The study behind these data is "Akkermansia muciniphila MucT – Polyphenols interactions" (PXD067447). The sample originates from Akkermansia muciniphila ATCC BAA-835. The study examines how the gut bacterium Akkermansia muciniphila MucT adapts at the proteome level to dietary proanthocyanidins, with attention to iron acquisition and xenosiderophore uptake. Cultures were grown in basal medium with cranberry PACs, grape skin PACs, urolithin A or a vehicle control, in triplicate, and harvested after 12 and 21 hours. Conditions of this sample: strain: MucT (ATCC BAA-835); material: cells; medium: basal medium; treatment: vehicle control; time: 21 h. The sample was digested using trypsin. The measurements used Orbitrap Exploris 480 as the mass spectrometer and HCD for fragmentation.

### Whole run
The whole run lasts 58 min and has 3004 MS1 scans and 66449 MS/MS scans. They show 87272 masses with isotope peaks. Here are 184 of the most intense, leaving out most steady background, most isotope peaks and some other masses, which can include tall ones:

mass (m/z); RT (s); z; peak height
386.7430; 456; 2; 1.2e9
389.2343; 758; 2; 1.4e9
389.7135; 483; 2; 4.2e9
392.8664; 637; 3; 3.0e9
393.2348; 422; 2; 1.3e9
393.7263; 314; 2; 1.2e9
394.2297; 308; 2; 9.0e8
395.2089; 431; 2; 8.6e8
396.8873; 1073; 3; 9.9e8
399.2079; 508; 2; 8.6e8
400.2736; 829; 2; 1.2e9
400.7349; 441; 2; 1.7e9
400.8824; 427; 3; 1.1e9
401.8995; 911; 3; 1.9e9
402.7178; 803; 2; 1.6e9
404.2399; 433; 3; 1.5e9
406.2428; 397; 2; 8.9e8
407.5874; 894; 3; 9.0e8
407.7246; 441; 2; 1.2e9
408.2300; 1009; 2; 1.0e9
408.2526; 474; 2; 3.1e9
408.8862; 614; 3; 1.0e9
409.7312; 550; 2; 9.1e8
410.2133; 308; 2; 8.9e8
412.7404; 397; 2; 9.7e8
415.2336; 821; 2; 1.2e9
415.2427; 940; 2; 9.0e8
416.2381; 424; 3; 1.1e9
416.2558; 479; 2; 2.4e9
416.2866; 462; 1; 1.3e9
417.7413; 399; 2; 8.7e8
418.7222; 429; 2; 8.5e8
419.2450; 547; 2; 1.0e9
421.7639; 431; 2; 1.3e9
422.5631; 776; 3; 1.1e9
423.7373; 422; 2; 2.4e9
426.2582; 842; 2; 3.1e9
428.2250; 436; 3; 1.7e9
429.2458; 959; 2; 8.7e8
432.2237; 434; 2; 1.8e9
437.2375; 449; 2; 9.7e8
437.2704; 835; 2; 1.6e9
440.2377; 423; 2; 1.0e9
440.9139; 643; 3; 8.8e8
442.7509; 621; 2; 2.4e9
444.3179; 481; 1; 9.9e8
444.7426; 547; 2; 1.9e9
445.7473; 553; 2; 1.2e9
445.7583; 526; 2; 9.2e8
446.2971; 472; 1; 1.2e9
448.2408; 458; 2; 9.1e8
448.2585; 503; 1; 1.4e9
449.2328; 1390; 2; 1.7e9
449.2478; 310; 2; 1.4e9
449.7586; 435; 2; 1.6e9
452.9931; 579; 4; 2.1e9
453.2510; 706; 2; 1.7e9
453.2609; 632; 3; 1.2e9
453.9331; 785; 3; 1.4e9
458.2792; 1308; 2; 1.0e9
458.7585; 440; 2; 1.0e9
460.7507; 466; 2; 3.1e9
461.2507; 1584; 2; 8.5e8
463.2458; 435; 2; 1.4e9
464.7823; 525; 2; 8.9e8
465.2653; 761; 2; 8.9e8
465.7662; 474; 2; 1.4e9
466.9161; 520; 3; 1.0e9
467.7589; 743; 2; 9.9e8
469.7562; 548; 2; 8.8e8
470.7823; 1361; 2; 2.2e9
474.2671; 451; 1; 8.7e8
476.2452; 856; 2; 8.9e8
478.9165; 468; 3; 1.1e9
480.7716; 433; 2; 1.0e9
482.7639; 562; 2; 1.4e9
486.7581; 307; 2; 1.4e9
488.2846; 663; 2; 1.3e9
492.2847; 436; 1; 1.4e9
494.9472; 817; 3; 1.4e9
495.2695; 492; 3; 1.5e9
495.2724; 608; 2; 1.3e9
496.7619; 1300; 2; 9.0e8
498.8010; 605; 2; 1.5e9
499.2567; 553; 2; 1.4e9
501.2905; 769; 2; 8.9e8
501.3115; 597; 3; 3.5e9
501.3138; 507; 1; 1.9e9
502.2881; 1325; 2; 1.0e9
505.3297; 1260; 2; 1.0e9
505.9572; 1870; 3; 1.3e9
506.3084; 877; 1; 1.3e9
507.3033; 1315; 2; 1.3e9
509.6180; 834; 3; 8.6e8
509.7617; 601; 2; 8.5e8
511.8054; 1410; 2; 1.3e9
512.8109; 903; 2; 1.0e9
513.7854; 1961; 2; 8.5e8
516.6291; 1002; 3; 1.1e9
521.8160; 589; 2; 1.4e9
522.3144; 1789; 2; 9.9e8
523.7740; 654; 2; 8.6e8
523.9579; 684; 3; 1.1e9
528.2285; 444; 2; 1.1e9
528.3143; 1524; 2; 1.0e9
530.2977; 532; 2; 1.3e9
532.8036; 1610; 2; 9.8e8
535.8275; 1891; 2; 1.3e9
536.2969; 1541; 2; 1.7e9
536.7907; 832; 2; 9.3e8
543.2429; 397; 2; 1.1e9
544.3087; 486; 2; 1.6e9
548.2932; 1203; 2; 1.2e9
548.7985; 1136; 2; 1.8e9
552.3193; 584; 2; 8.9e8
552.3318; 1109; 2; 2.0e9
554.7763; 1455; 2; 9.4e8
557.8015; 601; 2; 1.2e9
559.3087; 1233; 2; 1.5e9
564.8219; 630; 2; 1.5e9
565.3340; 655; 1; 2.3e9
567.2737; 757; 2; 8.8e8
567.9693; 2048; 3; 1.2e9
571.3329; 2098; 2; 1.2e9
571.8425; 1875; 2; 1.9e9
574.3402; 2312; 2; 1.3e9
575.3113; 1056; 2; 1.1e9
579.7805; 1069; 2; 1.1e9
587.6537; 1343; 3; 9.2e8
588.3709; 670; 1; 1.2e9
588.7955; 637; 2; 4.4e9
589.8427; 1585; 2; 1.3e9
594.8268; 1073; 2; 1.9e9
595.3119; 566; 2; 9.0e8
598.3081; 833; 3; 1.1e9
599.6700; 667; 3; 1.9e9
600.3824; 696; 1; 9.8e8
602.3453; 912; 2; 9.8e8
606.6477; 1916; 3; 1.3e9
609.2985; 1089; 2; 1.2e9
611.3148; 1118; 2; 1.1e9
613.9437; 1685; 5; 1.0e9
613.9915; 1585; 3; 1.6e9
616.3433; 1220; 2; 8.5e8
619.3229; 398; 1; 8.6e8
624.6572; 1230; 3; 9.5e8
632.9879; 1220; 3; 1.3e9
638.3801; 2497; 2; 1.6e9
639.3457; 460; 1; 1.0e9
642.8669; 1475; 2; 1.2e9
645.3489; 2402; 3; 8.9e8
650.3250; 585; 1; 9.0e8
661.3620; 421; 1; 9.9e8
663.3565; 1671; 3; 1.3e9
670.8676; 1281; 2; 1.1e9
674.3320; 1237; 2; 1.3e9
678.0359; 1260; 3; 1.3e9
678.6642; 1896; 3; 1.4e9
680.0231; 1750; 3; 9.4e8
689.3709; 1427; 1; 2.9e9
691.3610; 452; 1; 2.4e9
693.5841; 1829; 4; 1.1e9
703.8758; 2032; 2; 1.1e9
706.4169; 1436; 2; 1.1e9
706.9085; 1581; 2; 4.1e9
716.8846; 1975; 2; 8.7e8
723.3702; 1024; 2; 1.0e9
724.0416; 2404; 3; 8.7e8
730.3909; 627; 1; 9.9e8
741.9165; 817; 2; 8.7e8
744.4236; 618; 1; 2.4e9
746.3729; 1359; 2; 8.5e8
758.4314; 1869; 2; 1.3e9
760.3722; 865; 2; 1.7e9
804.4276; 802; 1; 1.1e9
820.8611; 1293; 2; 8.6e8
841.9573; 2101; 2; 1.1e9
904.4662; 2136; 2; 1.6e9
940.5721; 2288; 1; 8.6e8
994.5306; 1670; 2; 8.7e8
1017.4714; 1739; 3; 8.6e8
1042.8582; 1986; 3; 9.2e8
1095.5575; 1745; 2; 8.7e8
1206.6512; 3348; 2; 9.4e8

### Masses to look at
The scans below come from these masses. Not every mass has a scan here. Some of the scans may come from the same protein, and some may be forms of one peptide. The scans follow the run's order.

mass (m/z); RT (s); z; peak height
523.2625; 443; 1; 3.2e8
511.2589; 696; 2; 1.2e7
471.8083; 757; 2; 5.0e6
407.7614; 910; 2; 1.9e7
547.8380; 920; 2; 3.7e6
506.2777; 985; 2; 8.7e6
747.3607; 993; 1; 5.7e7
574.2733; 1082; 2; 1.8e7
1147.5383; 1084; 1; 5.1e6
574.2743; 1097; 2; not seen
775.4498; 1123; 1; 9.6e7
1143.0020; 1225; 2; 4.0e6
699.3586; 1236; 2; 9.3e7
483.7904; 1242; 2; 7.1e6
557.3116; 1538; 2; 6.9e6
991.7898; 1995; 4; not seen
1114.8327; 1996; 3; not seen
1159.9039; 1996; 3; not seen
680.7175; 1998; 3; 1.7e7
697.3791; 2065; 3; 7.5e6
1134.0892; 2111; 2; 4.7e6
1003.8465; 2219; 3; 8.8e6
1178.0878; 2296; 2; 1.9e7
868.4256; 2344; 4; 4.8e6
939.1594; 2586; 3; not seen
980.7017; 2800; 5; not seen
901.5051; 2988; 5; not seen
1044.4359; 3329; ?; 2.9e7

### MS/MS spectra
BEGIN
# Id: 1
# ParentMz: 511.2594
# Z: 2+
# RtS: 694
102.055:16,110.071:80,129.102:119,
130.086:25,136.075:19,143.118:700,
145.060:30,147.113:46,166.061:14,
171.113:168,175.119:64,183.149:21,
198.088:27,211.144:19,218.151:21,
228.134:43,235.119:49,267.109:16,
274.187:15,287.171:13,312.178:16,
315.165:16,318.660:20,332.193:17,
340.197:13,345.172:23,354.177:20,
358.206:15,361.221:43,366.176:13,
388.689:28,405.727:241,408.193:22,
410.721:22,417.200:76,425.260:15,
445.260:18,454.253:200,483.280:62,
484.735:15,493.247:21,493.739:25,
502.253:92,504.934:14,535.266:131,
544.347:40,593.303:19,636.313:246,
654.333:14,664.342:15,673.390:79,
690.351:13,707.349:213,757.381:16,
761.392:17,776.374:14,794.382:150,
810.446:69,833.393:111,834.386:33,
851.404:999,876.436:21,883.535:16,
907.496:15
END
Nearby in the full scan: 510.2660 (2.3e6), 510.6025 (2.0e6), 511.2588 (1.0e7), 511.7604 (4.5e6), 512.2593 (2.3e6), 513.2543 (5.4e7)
Sequence: GIGSATC[Propionamide]SVR
ID confidence: medium, 75%
Other candidates: GLGSATC[Propionamide]SVR (very low, 15%)
These differ only by I and L, which have the same mass.
From: Lipoprotein (Amuc_0356, B2UMY9)
Ion assignments, taking the likeliest candidate:
m/z 143.118: a_2
m/z 145.060: internal GS
m/z 171.113: b_2
m/z 175.119: y_1
m/z 228.134: b_3
m/z 274.187: y_2
m/z 287.171: a_4
m/z 315.165: b_4
m/z 318.660: y_5^2
m/z 345.172: y_6-H2O^2
m/z 354.177: y_6^2
m/z 361.221: y_3
m/z 388.689: y_7-H2O^2
m/z 417.200: y_8-H2O^2
m/z 502.253: prec-H2O^2
m/z 535.266: y_4
m/z 636.313: y_5
m/z 707.349: y_6
m/z 776.374: y_7-H2O
m/z 794.382: y_7
m/z 833.393: y_8-H2O
m/z 851.404: y_8

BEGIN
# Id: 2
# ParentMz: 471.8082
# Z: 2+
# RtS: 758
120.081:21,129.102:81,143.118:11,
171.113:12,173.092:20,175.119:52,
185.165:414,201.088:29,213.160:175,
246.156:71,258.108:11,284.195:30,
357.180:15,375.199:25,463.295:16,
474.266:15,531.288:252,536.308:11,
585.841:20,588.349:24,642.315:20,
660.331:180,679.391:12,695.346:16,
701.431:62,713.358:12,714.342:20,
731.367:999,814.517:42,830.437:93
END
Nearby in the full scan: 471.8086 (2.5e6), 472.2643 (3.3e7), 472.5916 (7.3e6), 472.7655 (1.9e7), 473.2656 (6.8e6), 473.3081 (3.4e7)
Sequence: KLLDIGKR
ID confidence: fairly high, 85%
Other candidates: something unlisted (very low, 15%)
From: Uncharacterized protein (Amuc_0793, B2UQ92)
Ion assignments:
m/z 175.119: y_1
m/z 463.295: prec-NH3^2
m/z 588.349: y_5
m/z 701.431: y_6
m/z 814.517: y_7
Probable second peptide in the scan: LVAEGVEAR, charge 2, m/z 472.26; its peaks: b_2 213.160, y_2 246.156, b_3 284.195, y_3 375.199, y_4 474.266, y_5 531.288, y_6 660.331, y_7 731.367, y_8 830.437

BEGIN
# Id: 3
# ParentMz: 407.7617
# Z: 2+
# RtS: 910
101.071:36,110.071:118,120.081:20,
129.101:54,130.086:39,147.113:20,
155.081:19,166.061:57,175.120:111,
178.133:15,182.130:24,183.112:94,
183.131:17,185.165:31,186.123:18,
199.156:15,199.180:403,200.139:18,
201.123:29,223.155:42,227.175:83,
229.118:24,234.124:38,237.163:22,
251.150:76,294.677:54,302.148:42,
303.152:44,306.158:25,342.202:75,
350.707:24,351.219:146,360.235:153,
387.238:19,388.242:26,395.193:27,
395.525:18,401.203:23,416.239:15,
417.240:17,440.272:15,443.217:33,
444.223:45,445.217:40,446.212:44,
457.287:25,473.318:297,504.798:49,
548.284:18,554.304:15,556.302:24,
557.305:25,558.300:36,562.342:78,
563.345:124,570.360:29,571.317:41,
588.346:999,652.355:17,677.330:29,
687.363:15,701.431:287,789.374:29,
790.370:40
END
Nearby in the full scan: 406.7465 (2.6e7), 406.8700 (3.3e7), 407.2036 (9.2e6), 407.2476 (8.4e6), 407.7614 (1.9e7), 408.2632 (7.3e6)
Relative to scan 2, this peptide measures about 128.09 Da lighter. Recurring here: scan 2's y_1, y_5 and y_6.
Sequence: LLDIGKR
ID confidence: fairly high, 95%
Other candidates: LLDLGKR (very low, 5%)
These differ only by I and L, which have the same mass.
From: Uncharacterized protein (Amuc_0793, B2UQ92)
Ion assignments, taking the likeliest candidate:
m/z 175.120: y_1
m/z 186.123: internal GK
m/z 199.180: a_2
m/z 201.123: internal LD-CO
m/z 227.175: b_2
m/z 229.118: internal LD
m/z 237.163: y_4^2
m/z 294.677: y_5^2
m/z 342.202: b_3
m/z 351.219: y_6^2
m/z 360.235: y_3
m/z 473.318: y_4
m/z 571.317: y_5-NH3
m/z 588.346: y_5
m/z 701.431: y_6

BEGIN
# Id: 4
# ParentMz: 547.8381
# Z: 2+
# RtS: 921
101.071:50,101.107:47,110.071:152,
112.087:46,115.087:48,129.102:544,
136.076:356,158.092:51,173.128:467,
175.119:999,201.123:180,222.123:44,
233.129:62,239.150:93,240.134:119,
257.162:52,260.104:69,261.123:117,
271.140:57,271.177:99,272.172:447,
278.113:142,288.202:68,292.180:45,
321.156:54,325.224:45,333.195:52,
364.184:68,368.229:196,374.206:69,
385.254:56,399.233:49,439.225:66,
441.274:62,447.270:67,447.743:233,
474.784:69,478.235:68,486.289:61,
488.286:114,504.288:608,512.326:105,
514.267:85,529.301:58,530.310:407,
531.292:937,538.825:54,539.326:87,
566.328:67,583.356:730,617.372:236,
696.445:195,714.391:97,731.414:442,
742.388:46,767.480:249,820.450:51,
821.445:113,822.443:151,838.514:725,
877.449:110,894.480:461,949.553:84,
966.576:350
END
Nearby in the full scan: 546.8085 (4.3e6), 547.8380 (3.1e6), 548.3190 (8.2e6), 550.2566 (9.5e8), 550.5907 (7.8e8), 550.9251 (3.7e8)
Sequence: KQAALPPLTR
ID confidence: high, 98%
From: Uncharacterized protein (Amuc_0793, B2UQ92)
Ion assignments:
m/z 101.071: imm(Q)
m/z 101.107: a_1
m/z 112.087: imm(R-NH3)
m/z 158.092: y_1-NH3
m/z 175.119: y_1
m/z 239.150: b_2-H2O
m/z 240.134: b_2-NH3
m/z 257.162: b_2
m/z 271.140: internal QAA
m/z 292.180: y_5^2
m/z 399.233: b_4
m/z 474.784: y_9-H2O^2
m/z 512.326: b_5
m/z 538.825: prec-H2O^2
m/z 539.326: prec-NH3^2
m/z 566.328: y_5-NH3
m/z 583.356: y_5
m/z 696.445: y_6
m/z 767.480: y_7
m/z 838.514: y_8
m/z 949.553: y_9-NH3
m/z 966.576: y_9

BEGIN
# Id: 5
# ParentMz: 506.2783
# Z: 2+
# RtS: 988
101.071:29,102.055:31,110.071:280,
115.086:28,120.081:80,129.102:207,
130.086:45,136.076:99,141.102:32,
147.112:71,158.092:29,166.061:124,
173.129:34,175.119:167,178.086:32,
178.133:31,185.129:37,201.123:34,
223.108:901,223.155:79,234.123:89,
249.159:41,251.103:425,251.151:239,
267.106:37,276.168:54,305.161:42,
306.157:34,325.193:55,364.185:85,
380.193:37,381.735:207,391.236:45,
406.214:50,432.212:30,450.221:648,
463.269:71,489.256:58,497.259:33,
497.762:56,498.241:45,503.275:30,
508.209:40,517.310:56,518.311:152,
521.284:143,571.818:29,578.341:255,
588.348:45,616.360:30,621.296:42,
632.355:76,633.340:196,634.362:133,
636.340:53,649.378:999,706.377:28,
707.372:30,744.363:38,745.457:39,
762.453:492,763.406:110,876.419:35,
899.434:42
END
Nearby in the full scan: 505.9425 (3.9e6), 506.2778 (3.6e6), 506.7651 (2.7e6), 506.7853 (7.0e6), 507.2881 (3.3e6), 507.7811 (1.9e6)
Sequence: unassigned

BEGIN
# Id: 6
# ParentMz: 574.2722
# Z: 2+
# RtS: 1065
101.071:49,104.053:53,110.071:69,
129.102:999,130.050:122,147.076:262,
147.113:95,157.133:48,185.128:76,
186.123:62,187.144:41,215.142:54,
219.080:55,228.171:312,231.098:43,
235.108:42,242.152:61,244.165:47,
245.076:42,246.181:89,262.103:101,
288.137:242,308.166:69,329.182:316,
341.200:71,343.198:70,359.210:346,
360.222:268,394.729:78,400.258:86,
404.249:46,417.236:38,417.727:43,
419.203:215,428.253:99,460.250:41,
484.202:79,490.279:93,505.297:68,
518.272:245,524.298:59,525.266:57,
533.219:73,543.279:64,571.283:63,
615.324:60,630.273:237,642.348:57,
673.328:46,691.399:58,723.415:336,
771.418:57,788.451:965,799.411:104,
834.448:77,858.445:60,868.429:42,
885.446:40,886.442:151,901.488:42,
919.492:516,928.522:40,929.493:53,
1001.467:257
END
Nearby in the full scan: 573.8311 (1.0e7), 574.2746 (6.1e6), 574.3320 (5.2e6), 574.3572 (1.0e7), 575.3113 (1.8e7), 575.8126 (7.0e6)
Sequence: DFRVPPSSDQ
ID confidence: high, 99%
From: Lipoprotein (Amuc_0356, B2UMY9)
Ion assignments:
m/z 101.071: imm(Q)
m/z 130.050: y_1-NH3
m/z 147.076: y_1
m/z 235.108: a_2
m/z 245.076: y_2-NH3
m/z 262.103: y_2
m/z 308.166: b_5^2
m/z 419.203: b_3
m/z 484.202: internal PPSSD
m/z 490.279: a_4
m/z 518.272: b_4
m/z 533.219: y_5
m/z 615.324: b_5
m/z 630.273: y_6
m/z 771.418: a_7
m/z 799.411: b_7
m/z 858.445: a_8
m/z 868.429: b_8-H2O
m/z 885.446: y_8
m/z 886.442: b_8
m/z 1001.467: b_9
Probable second peptide in the scan: VKMPSVTSAVK, charge 2, m/z 573.83; its peaks: y_1 147.113, b_2 228.171, y_2 246.181, b_3 359.210, y_4 404.249, y_5 505.297, y_7 691.399, y_8 788.451, y_9 919.492

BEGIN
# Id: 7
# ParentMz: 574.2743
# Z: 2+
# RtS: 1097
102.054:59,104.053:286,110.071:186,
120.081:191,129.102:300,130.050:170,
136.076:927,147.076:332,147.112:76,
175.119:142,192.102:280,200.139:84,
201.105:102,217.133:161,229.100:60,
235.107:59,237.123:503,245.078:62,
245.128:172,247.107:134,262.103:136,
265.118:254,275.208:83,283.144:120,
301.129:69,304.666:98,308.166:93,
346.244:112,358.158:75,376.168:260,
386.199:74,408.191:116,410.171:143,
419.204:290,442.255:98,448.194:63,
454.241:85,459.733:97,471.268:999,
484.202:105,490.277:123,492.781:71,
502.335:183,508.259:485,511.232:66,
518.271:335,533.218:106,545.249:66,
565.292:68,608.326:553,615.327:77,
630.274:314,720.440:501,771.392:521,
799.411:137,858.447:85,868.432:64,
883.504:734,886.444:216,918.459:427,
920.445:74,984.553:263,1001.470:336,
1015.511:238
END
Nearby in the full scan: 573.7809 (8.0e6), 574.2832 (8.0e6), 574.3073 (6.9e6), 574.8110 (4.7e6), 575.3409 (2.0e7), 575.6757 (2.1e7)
Same precursor as scan 6. Shared peaks include scan 6's b_5^2, b_7, b_8, b_9, y_1, y_2, y_5 and y_6.
Sequence: DFRVPPSSDQ
ID confidence: high, 99%
From: Lipoprotein (Amuc_0356, B2UMY9)
Ion assignments:
m/z 120.081: imm(F)
m/z 130.050: y_1-NH3
m/z 147.076: y_1
m/z 235.107: a_2
m/z 245.078: y_2-NH3
m/z 262.103: y_2
m/z 308.166: b_5^2
m/z 419.204: b_3
m/z 484.202: internal PPSSD
m/z 490.277: a_4
m/z 518.271: b_4
m/z 533.218: y_5
m/z 615.327: b_5
m/z 630.274: y_6
m/z 799.411: b_7
m/z 858.447: a_8
m/z 868.432: b_8-H2O
m/z 886.444: b_8
m/z 1001.470: b_9
Probable second peptide in the scan: MPFYHPAQR, charge 2, m/z 573.78; its peaks: y_1 175.119, b_2 229.100, b_3 376.168, y_4 471.268, y_5 608.326, y_6 771.392, y_7 918.459, y_8 1015.511

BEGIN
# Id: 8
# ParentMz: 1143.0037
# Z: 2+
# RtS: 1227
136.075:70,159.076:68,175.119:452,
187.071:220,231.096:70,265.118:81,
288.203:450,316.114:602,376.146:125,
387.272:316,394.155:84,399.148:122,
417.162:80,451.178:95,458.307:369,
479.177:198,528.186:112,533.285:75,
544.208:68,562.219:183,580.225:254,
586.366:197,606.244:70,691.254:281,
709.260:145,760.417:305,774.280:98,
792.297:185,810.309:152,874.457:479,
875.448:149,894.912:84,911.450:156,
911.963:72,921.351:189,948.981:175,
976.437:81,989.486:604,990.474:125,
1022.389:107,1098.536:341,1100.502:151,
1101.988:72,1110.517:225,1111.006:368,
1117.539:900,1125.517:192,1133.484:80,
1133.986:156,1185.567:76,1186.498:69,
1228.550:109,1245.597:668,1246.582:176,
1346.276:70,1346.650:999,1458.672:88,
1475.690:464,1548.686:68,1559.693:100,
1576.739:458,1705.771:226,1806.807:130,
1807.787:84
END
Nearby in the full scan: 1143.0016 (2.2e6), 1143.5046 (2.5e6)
Sequence: DAEYTETETQQDNC[Propionamide]QAVIR
ID confidence: fairly high, 90%
From: Lipoprotein (Amuc_0356, B2UMY9)
Ion assignments:
m/z 136.075: imm(Y)
m/z 159.076: a_2
m/z 175.119: y_1
m/z 187.071: b_2
m/z 231.096: internal TE
m/z 265.118: internal YT
m/z 288.203: y_2
m/z 316.114: b_3
m/z 387.272: y_3
m/z 458.307: y_4
m/z 479.177: b_4
m/z 562.219: b_5-H2O
m/z 580.225: b_5
m/z 586.366: y_5
m/z 691.254: b_6-H2O
m/z 709.260: b_6
m/z 760.417: y_6
m/z 792.297: b_7-H2O
m/z 810.309: b_7
m/z 874.457: y_7
m/z 894.912: y_15-H2O^2
m/z 921.351: b_8-H2O
m/z 976.437: y_16-H2O^2
m/z 989.486: y_8
m/z 1022.389: b_9-H2O
m/z 1100.502: y_9-NH3
m/z 1117.539: y_9
m/z 1133.986: prec-H2O^2
m/z 1245.597: y_10
m/z 1346.650: y_11
m/z 1458.672: y_12-NH3
m/z 1475.690: y_12
m/z 1559.693: y_13-NH3
m/z 1576.739: y_13
m/z 1705.771: y_14
m/z 1806.807: y_15

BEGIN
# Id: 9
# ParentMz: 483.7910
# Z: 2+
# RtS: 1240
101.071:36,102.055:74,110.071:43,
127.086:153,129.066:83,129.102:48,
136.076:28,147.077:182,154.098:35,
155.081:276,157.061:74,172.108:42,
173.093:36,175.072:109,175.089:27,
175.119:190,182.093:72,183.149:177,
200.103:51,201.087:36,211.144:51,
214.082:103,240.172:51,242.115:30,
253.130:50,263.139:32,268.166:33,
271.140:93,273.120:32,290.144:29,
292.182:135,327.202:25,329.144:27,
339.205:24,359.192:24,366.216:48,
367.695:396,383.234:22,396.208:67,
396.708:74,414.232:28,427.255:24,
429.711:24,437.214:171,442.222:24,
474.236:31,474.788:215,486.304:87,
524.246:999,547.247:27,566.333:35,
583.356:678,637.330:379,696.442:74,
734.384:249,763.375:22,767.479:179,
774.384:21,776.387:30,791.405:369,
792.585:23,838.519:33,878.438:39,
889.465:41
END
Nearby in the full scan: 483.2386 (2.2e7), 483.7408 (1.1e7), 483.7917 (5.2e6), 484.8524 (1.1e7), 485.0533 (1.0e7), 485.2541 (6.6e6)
Relative to scan 4, the neutral mass is about 128.09 Da lighter. Shared peaks include scan 4's y_1, y_5, y_5^2, y_6, y_7 and y_8. Moved by the same mass: scan 4's b_4 to 271.140 (b_3 here).
Sequence: QAALPPLTR
ID confidence: high, 99%
From: Uncharacterized protein (Amuc_0793, B2UQ92)
Ion assignments:
m/z 101.071: a_1
m/z 172.108: a_2
m/z 175.119: y_1
m/z 182.093: b_2-H2O
m/z 200.103: b_2
m/z 253.130: b_3-H2O
m/z 271.140: b_3
m/z 292.182: y_5^2
m/z 366.216: b_4-H2O
m/z 474.788: prec-H2O^2
m/z 486.304: y_4
m/z 566.333: y_5-NH3
m/z 583.356: y_5
m/z 696.442: y_6
m/z 767.479: y_7
m/z 838.519: y_8
Probable second peptide in the scan: SSGPISFDR, charge 2, m/z 483.24; its peaks: b_2 175.072, y_2 290.144, b_4 329.144, y_3 437.214, y_4 524.246, y_5 637.330, y_6 734.384, y_7 791.405, y_8 878.438

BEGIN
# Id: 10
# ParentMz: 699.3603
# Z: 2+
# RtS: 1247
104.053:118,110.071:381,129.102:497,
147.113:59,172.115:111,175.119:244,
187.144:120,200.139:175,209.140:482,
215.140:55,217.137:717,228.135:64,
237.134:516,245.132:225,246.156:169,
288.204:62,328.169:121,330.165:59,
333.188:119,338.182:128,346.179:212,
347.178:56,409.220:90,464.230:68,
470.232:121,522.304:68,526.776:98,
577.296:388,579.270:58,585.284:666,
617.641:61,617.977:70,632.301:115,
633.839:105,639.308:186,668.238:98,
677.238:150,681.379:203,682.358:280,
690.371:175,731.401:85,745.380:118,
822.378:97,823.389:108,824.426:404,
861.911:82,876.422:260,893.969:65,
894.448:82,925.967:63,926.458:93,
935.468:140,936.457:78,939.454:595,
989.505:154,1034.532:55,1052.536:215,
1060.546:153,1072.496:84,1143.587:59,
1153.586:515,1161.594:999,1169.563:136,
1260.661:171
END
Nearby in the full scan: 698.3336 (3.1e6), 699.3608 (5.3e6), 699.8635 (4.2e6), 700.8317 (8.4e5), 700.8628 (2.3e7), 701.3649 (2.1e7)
Sequence: HVTAIMLSPDASR
ID confidence: fairly high, 90%
From: Uncharacterized protein (Amuc_0793, B2UQ92)
Ion assignments:
m/z 104.053: imm(M)
m/z 110.071: imm(H)
m/z 175.119: y_1
m/z 209.140: a_2
m/z 237.134: b_2
m/z 333.188: y_3
m/z 338.182: b_3
m/z 409.220: b_4
m/z 522.304: b_5
m/z 632.301: y_6
m/z 745.380: y_7
m/z 876.422: y_8
m/z 989.505: y_9
m/z 1060.546: y_10
m/z 1143.587: y_11-H2O
m/z 1161.594: y_11
m/z 1260.661: y_12
Probable second peptide in the scan: MITIDGKYTEAR, charge 2, m/z 699.35; its peaks: b_2 245.132, y_2 246.156, b_3 346.179, y_5 639.308, y_7 824.426, y_8 939.454, y_9 1052.536, y_10 1153.586

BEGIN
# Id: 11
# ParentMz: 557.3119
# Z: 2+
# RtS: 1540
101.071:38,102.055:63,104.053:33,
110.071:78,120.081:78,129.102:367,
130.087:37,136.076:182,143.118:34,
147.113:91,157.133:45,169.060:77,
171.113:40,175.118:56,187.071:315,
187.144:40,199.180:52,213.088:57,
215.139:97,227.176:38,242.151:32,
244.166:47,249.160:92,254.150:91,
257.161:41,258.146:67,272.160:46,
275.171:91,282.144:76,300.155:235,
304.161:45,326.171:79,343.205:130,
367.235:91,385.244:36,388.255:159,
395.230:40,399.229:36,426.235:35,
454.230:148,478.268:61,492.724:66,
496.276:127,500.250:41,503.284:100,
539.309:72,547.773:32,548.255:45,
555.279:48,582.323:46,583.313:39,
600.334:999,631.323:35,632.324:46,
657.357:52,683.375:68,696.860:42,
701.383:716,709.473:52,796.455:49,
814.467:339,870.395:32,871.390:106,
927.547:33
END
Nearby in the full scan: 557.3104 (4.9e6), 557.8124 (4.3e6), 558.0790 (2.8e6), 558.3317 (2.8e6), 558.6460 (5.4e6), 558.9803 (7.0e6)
Sequence: EGLLTPDLQK
ID confidence: high, 99%
From: Uncharacterized protein (Amuc_0793, B2UQ92)
Ion assignments:
m/z 101.071: imm(Q)
m/z 102.055: a_1
m/z 129.102: y_1-H2O
m/z 130.087: y_1-NH3
m/z 143.118: internal GL-CO
m/z 147.113: y_1
m/z 169.060: b_2-H2O
m/z 171.113: internal GL
m/z 187.071: b_2
m/z 187.144: internal LT-CO
m/z 199.180: internal LL-CO
m/z 213.088: internal PD
m/z 215.139: internal LT
m/z 227.176: internal LL
m/z 242.151: internal LQ
m/z 257.161: y_2-H2O
m/z 258.146: y_2-NH3
m/z 272.160: a_3
m/z 275.171: y_2
m/z 282.144: b_3-H2O
m/z 300.155: b_3
m/z 326.171: internal PDL
m/z 385.244: internal GLLT
m/z 388.255: y_3
m/z 395.230: b_4-H2O
m/z 454.230: internal PDLQ
m/z 496.276: b_5-H2O
m/z 503.284: y_4
m/z 582.323: y_5-H2O
m/z 583.313: y_5-NH3
m/z 600.334: y_5
m/z 683.375: y_6-H2O
m/z 701.383: y_6
m/z 796.455: y_7-H2O
m/z 814.467: y_7
m/z 927.547: y_8

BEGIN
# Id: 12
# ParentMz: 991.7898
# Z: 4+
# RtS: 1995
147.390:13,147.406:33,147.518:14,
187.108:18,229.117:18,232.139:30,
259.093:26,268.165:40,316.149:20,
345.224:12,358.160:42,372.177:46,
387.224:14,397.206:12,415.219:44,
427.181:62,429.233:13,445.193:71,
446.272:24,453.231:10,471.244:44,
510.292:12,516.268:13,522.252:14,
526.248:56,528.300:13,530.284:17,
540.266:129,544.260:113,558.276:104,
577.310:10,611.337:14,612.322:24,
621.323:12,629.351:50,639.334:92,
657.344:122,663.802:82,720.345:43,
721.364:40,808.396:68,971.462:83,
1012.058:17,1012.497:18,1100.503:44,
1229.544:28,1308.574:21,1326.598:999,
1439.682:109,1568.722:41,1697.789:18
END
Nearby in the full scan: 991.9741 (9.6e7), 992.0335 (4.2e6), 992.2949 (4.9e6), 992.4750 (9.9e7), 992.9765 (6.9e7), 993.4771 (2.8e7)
Sequence: unknown
Several fragments fit a peptide of similar m/z: VSVEELPEEYSGSMTLGR, charge 2, m/z 991.98; its peaks: b_2 187.108, y_2 232.139, y_3 345.224, b_4 415.219, y_4 446.272, b_5 544.260, y_5 577.310, b_6 657.344, y_7 721.364, y_8 808.396, y_9 971.462, y_10 1100.503, y_11 1229.544, y_12 1326.598, y_13 1439.682, y_14 1568.722

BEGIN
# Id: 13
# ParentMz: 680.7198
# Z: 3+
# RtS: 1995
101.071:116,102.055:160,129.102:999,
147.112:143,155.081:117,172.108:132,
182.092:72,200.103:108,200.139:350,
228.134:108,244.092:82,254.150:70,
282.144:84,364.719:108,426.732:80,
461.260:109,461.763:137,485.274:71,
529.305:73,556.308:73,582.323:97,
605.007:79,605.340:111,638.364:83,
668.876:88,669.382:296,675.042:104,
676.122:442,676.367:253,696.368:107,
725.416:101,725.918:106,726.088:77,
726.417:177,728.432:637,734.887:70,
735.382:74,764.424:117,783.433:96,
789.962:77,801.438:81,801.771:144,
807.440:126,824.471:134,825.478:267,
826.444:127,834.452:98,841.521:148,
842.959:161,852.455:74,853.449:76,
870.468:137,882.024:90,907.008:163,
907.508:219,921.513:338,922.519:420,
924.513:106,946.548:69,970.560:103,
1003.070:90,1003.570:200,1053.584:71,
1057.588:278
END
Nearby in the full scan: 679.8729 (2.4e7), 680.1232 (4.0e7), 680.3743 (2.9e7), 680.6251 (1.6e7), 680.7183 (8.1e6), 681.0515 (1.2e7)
Sequence: NLKEALNSLSELPKEVQK
ID confidence: high, 99%
From: Uncharacterized protein (Amuc_0793, B2UQ92)
Ion assignments:
m/z 101.071: imm(Q)
m/z 102.055: imm(E)
m/z 129.102: y_1-H2O
m/z 147.112: y_1
m/z 200.139: a_2
m/z 228.134: b_2
m/z 364.719: y_6^2
m/z 426.732: b_8-H2O^2
m/z 485.274: b_4
m/z 529.305: y_9^2
m/z 556.308: b_5
m/z 582.323: internal PKEVQ
m/z 605.007: y_16^3
m/z 605.340: y_16^3+i
m/z 675.042: prec-NH3^3
m/z 728.432: y_6
m/z 783.433: b_7
m/z 834.452: y_15-NH3^2
m/z 841.521: y_7
m/z 842.959: y_15^2
m/z 852.455: b_8-H2O
m/z 853.449: b_8-NH3
m/z 870.468: b_8
m/z 907.008: y_16^2
m/z 907.508: y_16^2+i
m/z 970.560: y_8
m/z 1057.588: y_9

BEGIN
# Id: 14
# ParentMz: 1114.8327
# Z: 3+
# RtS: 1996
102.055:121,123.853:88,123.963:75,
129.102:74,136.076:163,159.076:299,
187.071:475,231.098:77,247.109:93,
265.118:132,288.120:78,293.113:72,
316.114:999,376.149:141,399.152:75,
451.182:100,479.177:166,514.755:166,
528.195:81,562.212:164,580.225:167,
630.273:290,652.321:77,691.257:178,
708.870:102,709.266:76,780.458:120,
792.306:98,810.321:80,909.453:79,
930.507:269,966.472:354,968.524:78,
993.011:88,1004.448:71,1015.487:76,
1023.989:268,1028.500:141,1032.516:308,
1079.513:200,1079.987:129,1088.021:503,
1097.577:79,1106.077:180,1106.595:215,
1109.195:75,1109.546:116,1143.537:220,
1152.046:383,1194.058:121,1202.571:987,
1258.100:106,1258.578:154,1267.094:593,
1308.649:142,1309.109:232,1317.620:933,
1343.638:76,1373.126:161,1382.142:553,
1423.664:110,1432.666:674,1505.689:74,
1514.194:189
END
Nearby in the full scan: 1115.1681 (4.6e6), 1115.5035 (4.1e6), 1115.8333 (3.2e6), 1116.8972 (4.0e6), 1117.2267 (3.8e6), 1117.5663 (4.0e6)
Compared with scan 8, this peptide measures about 1057.48 Da heavier. Shared peaks include that scan's b_2, b_3, b_4, b_5, b_6 and b_7.
Sequence: DAEYTETETQQDNCQAVIRDFRVPPSSDQ
ID confidence: high, 99%
From: Lipoprotein (Amuc_0356, B2UMY9)
Ion assignments:
m/z 102.055: imm(E)
m/z 136.076: imm(Y)
m/z 159.076: a_2
m/z 187.071: b_2
m/z 231.098: internal TE
m/z 247.109: internal YT-H2O
m/z 265.118: internal YT
m/z 288.120: a_3
m/z 293.113: internal EY
m/z 316.114: b_3
m/z 451.182: a_4
m/z 479.177: b_4
m/z 562.212: b_5-H2O
m/z 580.225: b_5
m/z 630.273: y_6
m/z 652.321: y_11^2
m/z 691.257: b_6-H2O
m/z 708.870: y_12^2
m/z 709.266: b_6
m/z 792.306: b_7-H2O
m/z 810.321: b_7
m/z 909.453: y_16^2
m/z 966.472: y_17^2
m/z 1015.487: y_9-NH3
m/z 1023.989: y_18^2
m/z 1032.516: y_9
m/z 1079.513: y_19-NH3^2
m/z 1088.021: y_19^2
m/z 1143.537: y_20-NH3^2
m/z 1152.046: y_20^2
m/z 1194.058: y_21-NH3^2
m/z 1202.571: y_21^2
m/z 1258.100: y_22-H2O^2
m/z 1258.578: y_22-NH3^2
m/z 1267.094: y_22^2
m/z 1309.109: y_23-NH3^2
m/z 1317.620: y_23^2
m/z 1373.126: y_24-H2O^2
m/z 1382.142: y_24^2
m/z 1423.664: y_25-H2O^2
m/z 1432.666: y_25^2
m/z 1505.689: y_26-NH3^2
m/z 1514.194: y_26^2

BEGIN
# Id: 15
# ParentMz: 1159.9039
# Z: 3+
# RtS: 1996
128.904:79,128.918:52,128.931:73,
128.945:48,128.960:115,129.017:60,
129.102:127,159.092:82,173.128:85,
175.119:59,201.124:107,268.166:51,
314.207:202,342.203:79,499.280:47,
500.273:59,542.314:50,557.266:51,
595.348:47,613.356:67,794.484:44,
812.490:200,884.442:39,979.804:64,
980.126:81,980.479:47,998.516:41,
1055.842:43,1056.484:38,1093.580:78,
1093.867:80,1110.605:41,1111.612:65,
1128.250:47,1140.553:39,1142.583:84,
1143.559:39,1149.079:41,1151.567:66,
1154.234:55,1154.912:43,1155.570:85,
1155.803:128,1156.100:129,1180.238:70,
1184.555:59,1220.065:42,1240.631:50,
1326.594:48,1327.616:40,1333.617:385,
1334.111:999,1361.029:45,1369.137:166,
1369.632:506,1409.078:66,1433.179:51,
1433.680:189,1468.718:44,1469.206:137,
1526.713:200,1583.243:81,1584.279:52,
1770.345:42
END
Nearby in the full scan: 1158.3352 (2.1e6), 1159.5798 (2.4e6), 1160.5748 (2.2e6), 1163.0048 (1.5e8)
Sequence: SIIIDAKAPMASYLNAGQTENPEERSQWMAR
ID confidence: fairly high, 90%
From: DNA recombination protein RmuC (Amuc_0178, B2ULX8)
Ion assignments:
m/z 159.092: imm(W)
m/z 173.128: a_2
m/z 175.119: y_1
m/z 201.124: b_2
m/z 314.207: b_3
m/z 342.203: internal IID
m/z 542.314: b_5
m/z 595.348: b_6-H2O
m/z 613.356: b_6
m/z 794.484: b_8-H2O
m/z 812.490: b_8
m/z 1111.612: b_11
m/z 1143.559: b_22^2
m/z 1154.234: prec-NH3^3
m/z 1333.617: y_23^2
m/z 1334.111: y_23^2+i
m/z 1369.137: y_24^2
m/z 1369.632: y_24^2+i
m/z 1433.179: y_25^2
m/z 1468.718: y_26^2

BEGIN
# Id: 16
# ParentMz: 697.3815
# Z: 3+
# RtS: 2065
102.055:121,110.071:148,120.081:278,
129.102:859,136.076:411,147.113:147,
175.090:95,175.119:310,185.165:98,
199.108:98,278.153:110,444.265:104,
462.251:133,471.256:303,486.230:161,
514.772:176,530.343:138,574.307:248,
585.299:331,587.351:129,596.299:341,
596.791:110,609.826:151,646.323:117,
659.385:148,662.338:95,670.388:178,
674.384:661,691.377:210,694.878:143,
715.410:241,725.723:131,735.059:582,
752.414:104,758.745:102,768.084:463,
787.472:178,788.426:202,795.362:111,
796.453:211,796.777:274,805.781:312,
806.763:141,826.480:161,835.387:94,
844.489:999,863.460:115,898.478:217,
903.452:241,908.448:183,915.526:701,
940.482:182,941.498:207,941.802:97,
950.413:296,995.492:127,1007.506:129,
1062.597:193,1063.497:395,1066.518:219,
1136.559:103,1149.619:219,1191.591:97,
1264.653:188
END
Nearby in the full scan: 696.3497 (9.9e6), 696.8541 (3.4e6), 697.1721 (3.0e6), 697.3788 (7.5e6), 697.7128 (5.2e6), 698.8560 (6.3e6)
Sequence: RAEEVLKDSFAGISAEVLR
ID confidence: high, 99%
From: DNA recombination protein RmuC (Amuc_0178, B2ULX8)
Ion assignments:
m/z 102.055: imm(E)
m/z 120.081: imm(F)
m/z 175.119: y_1
m/z 462.251: b_8-H2O^2
m/z 471.256: b_8^2
m/z 486.230: b_4
m/z 514.772: b_9^2
m/z 585.299: b_5
m/z 587.351: y_5
m/z 674.384: y_6
m/z 691.377: prec-H2O^3
m/z 787.472: y_7
m/z 826.480: b_7
m/z 844.489: y_8
m/z 915.526: y_9
m/z 941.498: b_8
m/z 1062.597: y_10
m/z 1149.619: y_11
m/z 1264.653: y_12

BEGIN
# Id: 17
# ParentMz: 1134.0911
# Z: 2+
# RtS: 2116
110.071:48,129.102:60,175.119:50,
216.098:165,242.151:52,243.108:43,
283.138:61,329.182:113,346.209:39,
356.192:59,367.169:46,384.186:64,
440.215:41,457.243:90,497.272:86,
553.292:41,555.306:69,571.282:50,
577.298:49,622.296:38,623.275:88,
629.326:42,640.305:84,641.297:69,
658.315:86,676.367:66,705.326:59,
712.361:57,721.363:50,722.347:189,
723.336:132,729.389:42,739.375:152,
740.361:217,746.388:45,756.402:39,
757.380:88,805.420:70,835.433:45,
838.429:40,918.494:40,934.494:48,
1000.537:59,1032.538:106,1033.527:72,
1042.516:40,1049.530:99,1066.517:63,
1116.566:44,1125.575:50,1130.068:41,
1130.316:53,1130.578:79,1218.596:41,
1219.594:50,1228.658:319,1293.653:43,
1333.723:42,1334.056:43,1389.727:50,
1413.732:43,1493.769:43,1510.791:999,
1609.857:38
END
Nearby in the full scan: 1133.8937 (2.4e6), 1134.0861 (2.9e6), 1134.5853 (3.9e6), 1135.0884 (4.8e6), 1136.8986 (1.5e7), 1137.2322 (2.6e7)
Sequence: TNLQNSVPGQPVNLEVDMLAK
ID confidence: high, 99%
From: Riboflavin synthase (Amuc_1618, B2ULZ4)
Ion assignments:
m/z 129.102: y_1-H2O
m/z 216.098: b_2
m/z 242.151: internal LQ
m/z 243.108: internal QN
m/z 283.138: internal PGQ
m/z 329.182: b_3
m/z 356.192: internal NLQ
m/z 440.215: b_4-NH3
m/z 457.243: b_4
m/z 571.282: b_5
m/z 577.298: y_5
m/z 640.305: b_6-H2O
m/z 658.315: b_6
m/z 676.367: y_6
m/z 729.389: a_7
m/z 739.375: b_7-H2O
m/z 740.361: b_7-NH3
m/z 757.380: b_7
m/z 918.494: y_8
m/z 1032.538: y_9
m/z 1125.575: prec-NH3^2
m/z 1228.658: y_11
m/z 1413.732: y_13
m/z 1493.769: y_14-NH3
m/z 1510.791: y_14
m/z 1609.857: y_15

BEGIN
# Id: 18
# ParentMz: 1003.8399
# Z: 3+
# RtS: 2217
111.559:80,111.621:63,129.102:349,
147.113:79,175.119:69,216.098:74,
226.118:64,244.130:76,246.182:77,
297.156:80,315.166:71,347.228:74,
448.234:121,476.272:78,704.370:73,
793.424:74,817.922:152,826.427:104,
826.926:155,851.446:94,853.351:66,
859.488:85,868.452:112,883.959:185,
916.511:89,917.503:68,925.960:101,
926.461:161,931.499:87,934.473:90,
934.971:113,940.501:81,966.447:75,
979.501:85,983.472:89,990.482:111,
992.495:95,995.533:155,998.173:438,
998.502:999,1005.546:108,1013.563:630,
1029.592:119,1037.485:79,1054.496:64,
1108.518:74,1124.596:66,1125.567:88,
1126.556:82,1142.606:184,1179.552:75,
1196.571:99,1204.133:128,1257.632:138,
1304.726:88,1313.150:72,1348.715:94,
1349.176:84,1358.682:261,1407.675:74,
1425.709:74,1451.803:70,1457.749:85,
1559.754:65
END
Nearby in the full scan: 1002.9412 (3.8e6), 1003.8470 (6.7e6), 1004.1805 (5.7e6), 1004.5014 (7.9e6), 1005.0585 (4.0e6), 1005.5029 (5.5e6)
Sequence: QSVASMHEIAAALDKVTDEPGAAAAVETVK
ID confidence: fairly high, 90%
From: Uncharacterized protein (Amuc_0793, B2UQ92)
Ion assignments:
m/z 129.102: y_1-H2O
m/z 147.113: y_1
m/z 216.098: b_2
m/z 226.118: internal PGA
m/z 244.130: internal DK
m/z 246.182: y_2
m/z 297.156: b_3-H2O
m/z 315.166: b_3
m/z 347.228: y_3
m/z 476.272: y_4
m/z 793.424: y_16^2
m/z 817.922: b_16-NH3^2
m/z 826.427: b_16^2
m/z 826.926: b_16^2+i
m/z 853.351: b_8-NH3
m/z 859.488: y_9
m/z 916.511: y_10
m/z 925.960: b_18-NH3^2
m/z 926.461: b_18-NH3^2+i
m/z 934.473: b_18^2
m/z 934.971: b_18^2+i
m/z 990.482: b_19-NH3^2
m/z 998.173: prec-NH3^3
m/z 998.502: prec-NH3^3+i
m/z 1013.563: y_11
m/z 1054.496: b_10
m/z 1108.518: b_11-NH3
m/z 1124.596: y_12-H2O
m/z 1142.606: y_12
m/z 1179.552: b_12-NH3
m/z 1196.571: b_12
m/z 1257.632: y_13
m/z 1358.682: y_14
m/z 1457.749: y_15
Probable second peptide in the scan: KIWEFFQGIEKEGGIVK, charge 2, m/z 1004.55; its peaks: b_6 851.446, b_7 979.501, y_10 1029.592, y_12 1304.726

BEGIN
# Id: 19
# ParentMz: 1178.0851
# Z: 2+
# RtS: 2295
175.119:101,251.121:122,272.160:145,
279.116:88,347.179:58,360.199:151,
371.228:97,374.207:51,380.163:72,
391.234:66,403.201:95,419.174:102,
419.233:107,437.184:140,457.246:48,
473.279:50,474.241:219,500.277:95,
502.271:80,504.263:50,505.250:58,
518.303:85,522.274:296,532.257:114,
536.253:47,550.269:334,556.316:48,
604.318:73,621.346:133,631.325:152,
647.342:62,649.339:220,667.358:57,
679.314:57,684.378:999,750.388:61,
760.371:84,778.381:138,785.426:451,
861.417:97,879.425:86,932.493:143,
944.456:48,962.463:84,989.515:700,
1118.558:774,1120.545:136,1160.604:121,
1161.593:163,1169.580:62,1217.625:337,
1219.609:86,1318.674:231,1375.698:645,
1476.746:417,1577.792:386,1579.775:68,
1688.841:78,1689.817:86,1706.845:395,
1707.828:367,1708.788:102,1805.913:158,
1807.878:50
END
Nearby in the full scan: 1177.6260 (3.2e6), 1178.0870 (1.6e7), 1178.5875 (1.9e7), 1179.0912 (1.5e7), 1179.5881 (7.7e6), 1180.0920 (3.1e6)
Sequence: MFTGLVETTGTVEGFTPINGGAR
ID confidence: high, 99%
From: Riboflavin synthase (Amuc_1618, B2ULZ4)
Ion assignments:
m/z 175.119: y_1
m/z 251.121: a_2
m/z 272.160: internal TGL
m/z 279.116: b_2
m/z 360.199: y_4
m/z 371.228: internal TGLV
m/z 380.163: b_3
m/z 419.174: b_4-H2O
m/z 437.184: b_4
m/z 474.241: y_5
m/z 522.274: a_5
m/z 532.257: b_5-H2O
m/z 550.269: b_5
m/z 621.346: a_6
m/z 631.325: b_6-H2O
m/z 649.339: b_6
m/z 667.358: y_7-NH3
m/z 684.378: y_7
m/z 750.388: a_7
m/z 760.371: b_7-H2O
m/z 778.381: b_7
m/z 785.426: y_8
m/z 861.417: b_8-H2O
m/z 879.425: b_8
m/z 932.493: y_9
m/z 962.463: b_9-H2O
m/z 989.515: y_10
m/z 1118.558: y_11
m/z 1169.580: prec-NH3^2
m/z 1217.625: y_12
m/z 1219.609: b_12-H2O
m/z 1318.674: y_13
m/z 1375.698: y_14
m/z 1476.746: y_15
m/z 1577.792: y_16
m/z 1689.817: y_17-NH3
m/z 1706.845: y_17
m/z 1805.913: y_18

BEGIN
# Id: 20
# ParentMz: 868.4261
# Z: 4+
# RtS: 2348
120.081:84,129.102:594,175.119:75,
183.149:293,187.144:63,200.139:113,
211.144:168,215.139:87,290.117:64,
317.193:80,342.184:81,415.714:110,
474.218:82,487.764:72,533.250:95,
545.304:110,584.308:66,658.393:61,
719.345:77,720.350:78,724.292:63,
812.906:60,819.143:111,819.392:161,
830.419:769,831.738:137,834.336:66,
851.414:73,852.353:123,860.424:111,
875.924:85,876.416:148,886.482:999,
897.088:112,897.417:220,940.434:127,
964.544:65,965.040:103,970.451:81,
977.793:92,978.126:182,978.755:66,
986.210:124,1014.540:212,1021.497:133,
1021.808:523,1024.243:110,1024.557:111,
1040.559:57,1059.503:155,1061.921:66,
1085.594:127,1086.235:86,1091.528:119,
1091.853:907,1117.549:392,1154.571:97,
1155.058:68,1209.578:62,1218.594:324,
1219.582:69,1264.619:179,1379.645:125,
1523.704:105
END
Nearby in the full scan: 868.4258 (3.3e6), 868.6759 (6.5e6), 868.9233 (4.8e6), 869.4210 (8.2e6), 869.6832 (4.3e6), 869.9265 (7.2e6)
Sequence: no confident match

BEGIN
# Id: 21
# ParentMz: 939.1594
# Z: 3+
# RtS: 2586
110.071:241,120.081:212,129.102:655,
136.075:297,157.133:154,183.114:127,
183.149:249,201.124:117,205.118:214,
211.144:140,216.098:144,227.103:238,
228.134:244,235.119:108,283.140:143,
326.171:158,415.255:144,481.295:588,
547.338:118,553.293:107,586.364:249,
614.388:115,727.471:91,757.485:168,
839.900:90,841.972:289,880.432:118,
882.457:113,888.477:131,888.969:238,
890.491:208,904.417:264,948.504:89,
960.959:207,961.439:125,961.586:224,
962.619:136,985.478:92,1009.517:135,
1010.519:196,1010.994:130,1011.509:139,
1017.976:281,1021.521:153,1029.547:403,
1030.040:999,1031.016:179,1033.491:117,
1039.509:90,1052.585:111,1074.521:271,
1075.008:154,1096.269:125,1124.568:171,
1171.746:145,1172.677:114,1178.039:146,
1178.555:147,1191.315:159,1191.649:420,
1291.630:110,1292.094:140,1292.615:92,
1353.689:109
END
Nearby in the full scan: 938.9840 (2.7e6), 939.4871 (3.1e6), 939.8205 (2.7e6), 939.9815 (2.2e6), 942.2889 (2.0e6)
Sequence: TNLQNSVPGQPVNLEVDMLAKYVER selected as M+1
ID confidence: very low, 35%
Other candidates: something unlisted (medium, 65%)
From: Riboflavin synthase (Amuc_1618, B2ULZ4), if the peptide is right
Ion assignments:
m/z 136.075: imm(Y)
m/z 216.098: b_2
m/z 888.477: y_15^2
m/z 1021.521: b_10-H2O
m/z 1029.547: y_18^2
m/z 1030.040: y_18^2+i
m/z 1039.509: b_10
m/z 1124.568: y_9

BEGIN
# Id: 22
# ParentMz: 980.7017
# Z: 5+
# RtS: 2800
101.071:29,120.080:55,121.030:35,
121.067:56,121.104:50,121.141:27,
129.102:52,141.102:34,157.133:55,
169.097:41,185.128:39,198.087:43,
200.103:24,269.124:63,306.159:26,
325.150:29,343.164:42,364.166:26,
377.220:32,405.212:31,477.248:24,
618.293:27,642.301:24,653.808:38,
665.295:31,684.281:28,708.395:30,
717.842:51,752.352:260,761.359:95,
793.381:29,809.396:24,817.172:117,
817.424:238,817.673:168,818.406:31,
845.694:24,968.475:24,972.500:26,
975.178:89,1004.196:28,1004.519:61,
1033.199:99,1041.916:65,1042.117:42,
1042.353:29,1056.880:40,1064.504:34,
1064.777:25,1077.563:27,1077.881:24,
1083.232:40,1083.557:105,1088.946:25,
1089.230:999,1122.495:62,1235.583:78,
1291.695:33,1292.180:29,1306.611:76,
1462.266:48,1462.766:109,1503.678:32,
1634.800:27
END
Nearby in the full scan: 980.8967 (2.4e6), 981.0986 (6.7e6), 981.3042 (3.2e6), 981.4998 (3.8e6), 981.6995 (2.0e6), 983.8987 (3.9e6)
Sequence: unidentified

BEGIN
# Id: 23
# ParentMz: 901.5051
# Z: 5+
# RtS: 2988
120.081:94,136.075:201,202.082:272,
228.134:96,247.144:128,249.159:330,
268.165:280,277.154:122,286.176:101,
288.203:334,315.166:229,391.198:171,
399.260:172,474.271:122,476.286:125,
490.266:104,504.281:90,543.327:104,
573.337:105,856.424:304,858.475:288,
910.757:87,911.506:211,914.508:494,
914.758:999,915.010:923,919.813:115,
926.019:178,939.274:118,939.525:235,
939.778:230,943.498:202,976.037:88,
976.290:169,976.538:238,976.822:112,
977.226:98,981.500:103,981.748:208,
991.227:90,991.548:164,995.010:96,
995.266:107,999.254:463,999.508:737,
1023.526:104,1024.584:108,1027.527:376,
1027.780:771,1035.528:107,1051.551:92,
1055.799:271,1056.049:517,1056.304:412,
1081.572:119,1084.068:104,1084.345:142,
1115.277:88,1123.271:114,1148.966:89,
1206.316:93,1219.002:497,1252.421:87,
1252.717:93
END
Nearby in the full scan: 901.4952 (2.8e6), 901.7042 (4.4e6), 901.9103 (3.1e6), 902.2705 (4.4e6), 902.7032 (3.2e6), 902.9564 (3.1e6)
Sequence: no peptide assigned

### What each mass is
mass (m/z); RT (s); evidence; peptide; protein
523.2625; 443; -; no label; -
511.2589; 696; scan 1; GIGSATC[Propionamide]SVR (I or L uncertain); Lipoprotein (B2UMY9)
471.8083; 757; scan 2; KLLDIGKR; Uncharacterized protein (B2UQ92)
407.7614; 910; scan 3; LLDIGKR; Uncharacterized protein (B2UQ92)
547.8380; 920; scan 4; KQAALPPLTR; Uncharacterized protein (B2UQ92)
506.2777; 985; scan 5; no label; -
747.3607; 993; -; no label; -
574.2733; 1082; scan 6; DFRVPPSSDQ; Lipoprotein (B2UMY9)
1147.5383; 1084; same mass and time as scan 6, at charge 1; DFRVPPSSDQ; Lipoprotein (B2UMY9)
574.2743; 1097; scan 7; DFRVPPSSDQ; Lipoprotein (B2UMY9)
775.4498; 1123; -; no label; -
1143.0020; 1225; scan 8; DAEYTETETQQDNC[Propionamide]QAVIR; Lipoprotein (B2UMY9)
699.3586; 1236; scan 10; HVTAIMLSPDASR; Uncharacterized protein (B2UQ92)
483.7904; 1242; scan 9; QAALPPLTR; Uncharacterized protein (B2UQ92)
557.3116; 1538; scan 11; EGLLTPDLQK; Uncharacterized protein (B2UQ92)
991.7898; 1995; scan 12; no label; -
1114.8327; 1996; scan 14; DAEYTETETQQDNCQAVIRDFRVPPSSDQ; Lipoprotein (B2UMY9)
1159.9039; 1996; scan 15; SIIIDAKAPMASYLNAGQTENPEERSQWMAR; DNA recombination protein RmuC (B2ULX8)
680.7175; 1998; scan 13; NLKEALNSLSELPKEVQK; Uncharacterized protein (B2UQ92)
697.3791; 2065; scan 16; RAEEVLKDSFAGISAEVLR; DNA recombination protein RmuC (B2ULX8)
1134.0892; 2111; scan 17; TNLQNSVPGQPVNLEVDMLAK; Riboflavin synthase (B2ULZ4)
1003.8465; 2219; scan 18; QSVASMHEIAAALDKVTDEPGAAAAVETVK; Uncharacterized protein (B2UQ92)
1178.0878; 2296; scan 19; MFTGLVETTGTVEGFTPINGGAR; Riboflavin synthase (B2ULZ4)
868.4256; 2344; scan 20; no label; -
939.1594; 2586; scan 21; TNLQNSVPGQPVNLEVDMLAKYVER selected as M+1 (only a guess); Riboflavin synthase (B2ULZ4), if the peptide is right
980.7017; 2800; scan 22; no label; -
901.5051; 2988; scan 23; no label; -
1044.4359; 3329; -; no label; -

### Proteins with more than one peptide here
- Scans 1, 6, 7, 8 and 14: 4 peptides of Lipoprotein (Amuc_0356, B2UMY9). These scans cover residues 122-160 of its 160 residues.
- Scans 2, 3, 4, 9, 10, 11, 13 and 18: 8 peptides of Uncharacterized protein (Amuc_0793, B2UQ92). These scans cover residues 32-61, 66-73, 112-121, 203-212 and 235-265 of its 272 residues.
- Scans 15 and 16: 2 peptides of DNA recombination protein RmuC (Amuc_0178, B2ULX8). These scans cover residues 55-73 and 217-247 of its 417 residues.
- Scans 17 and 19: 2 peptides of Riboflavin synthase (Amuc_1618, B2ULZ4). These scans cover residues 1-23 and 166-186 of its 201 residues. Scan 21 may belong here too.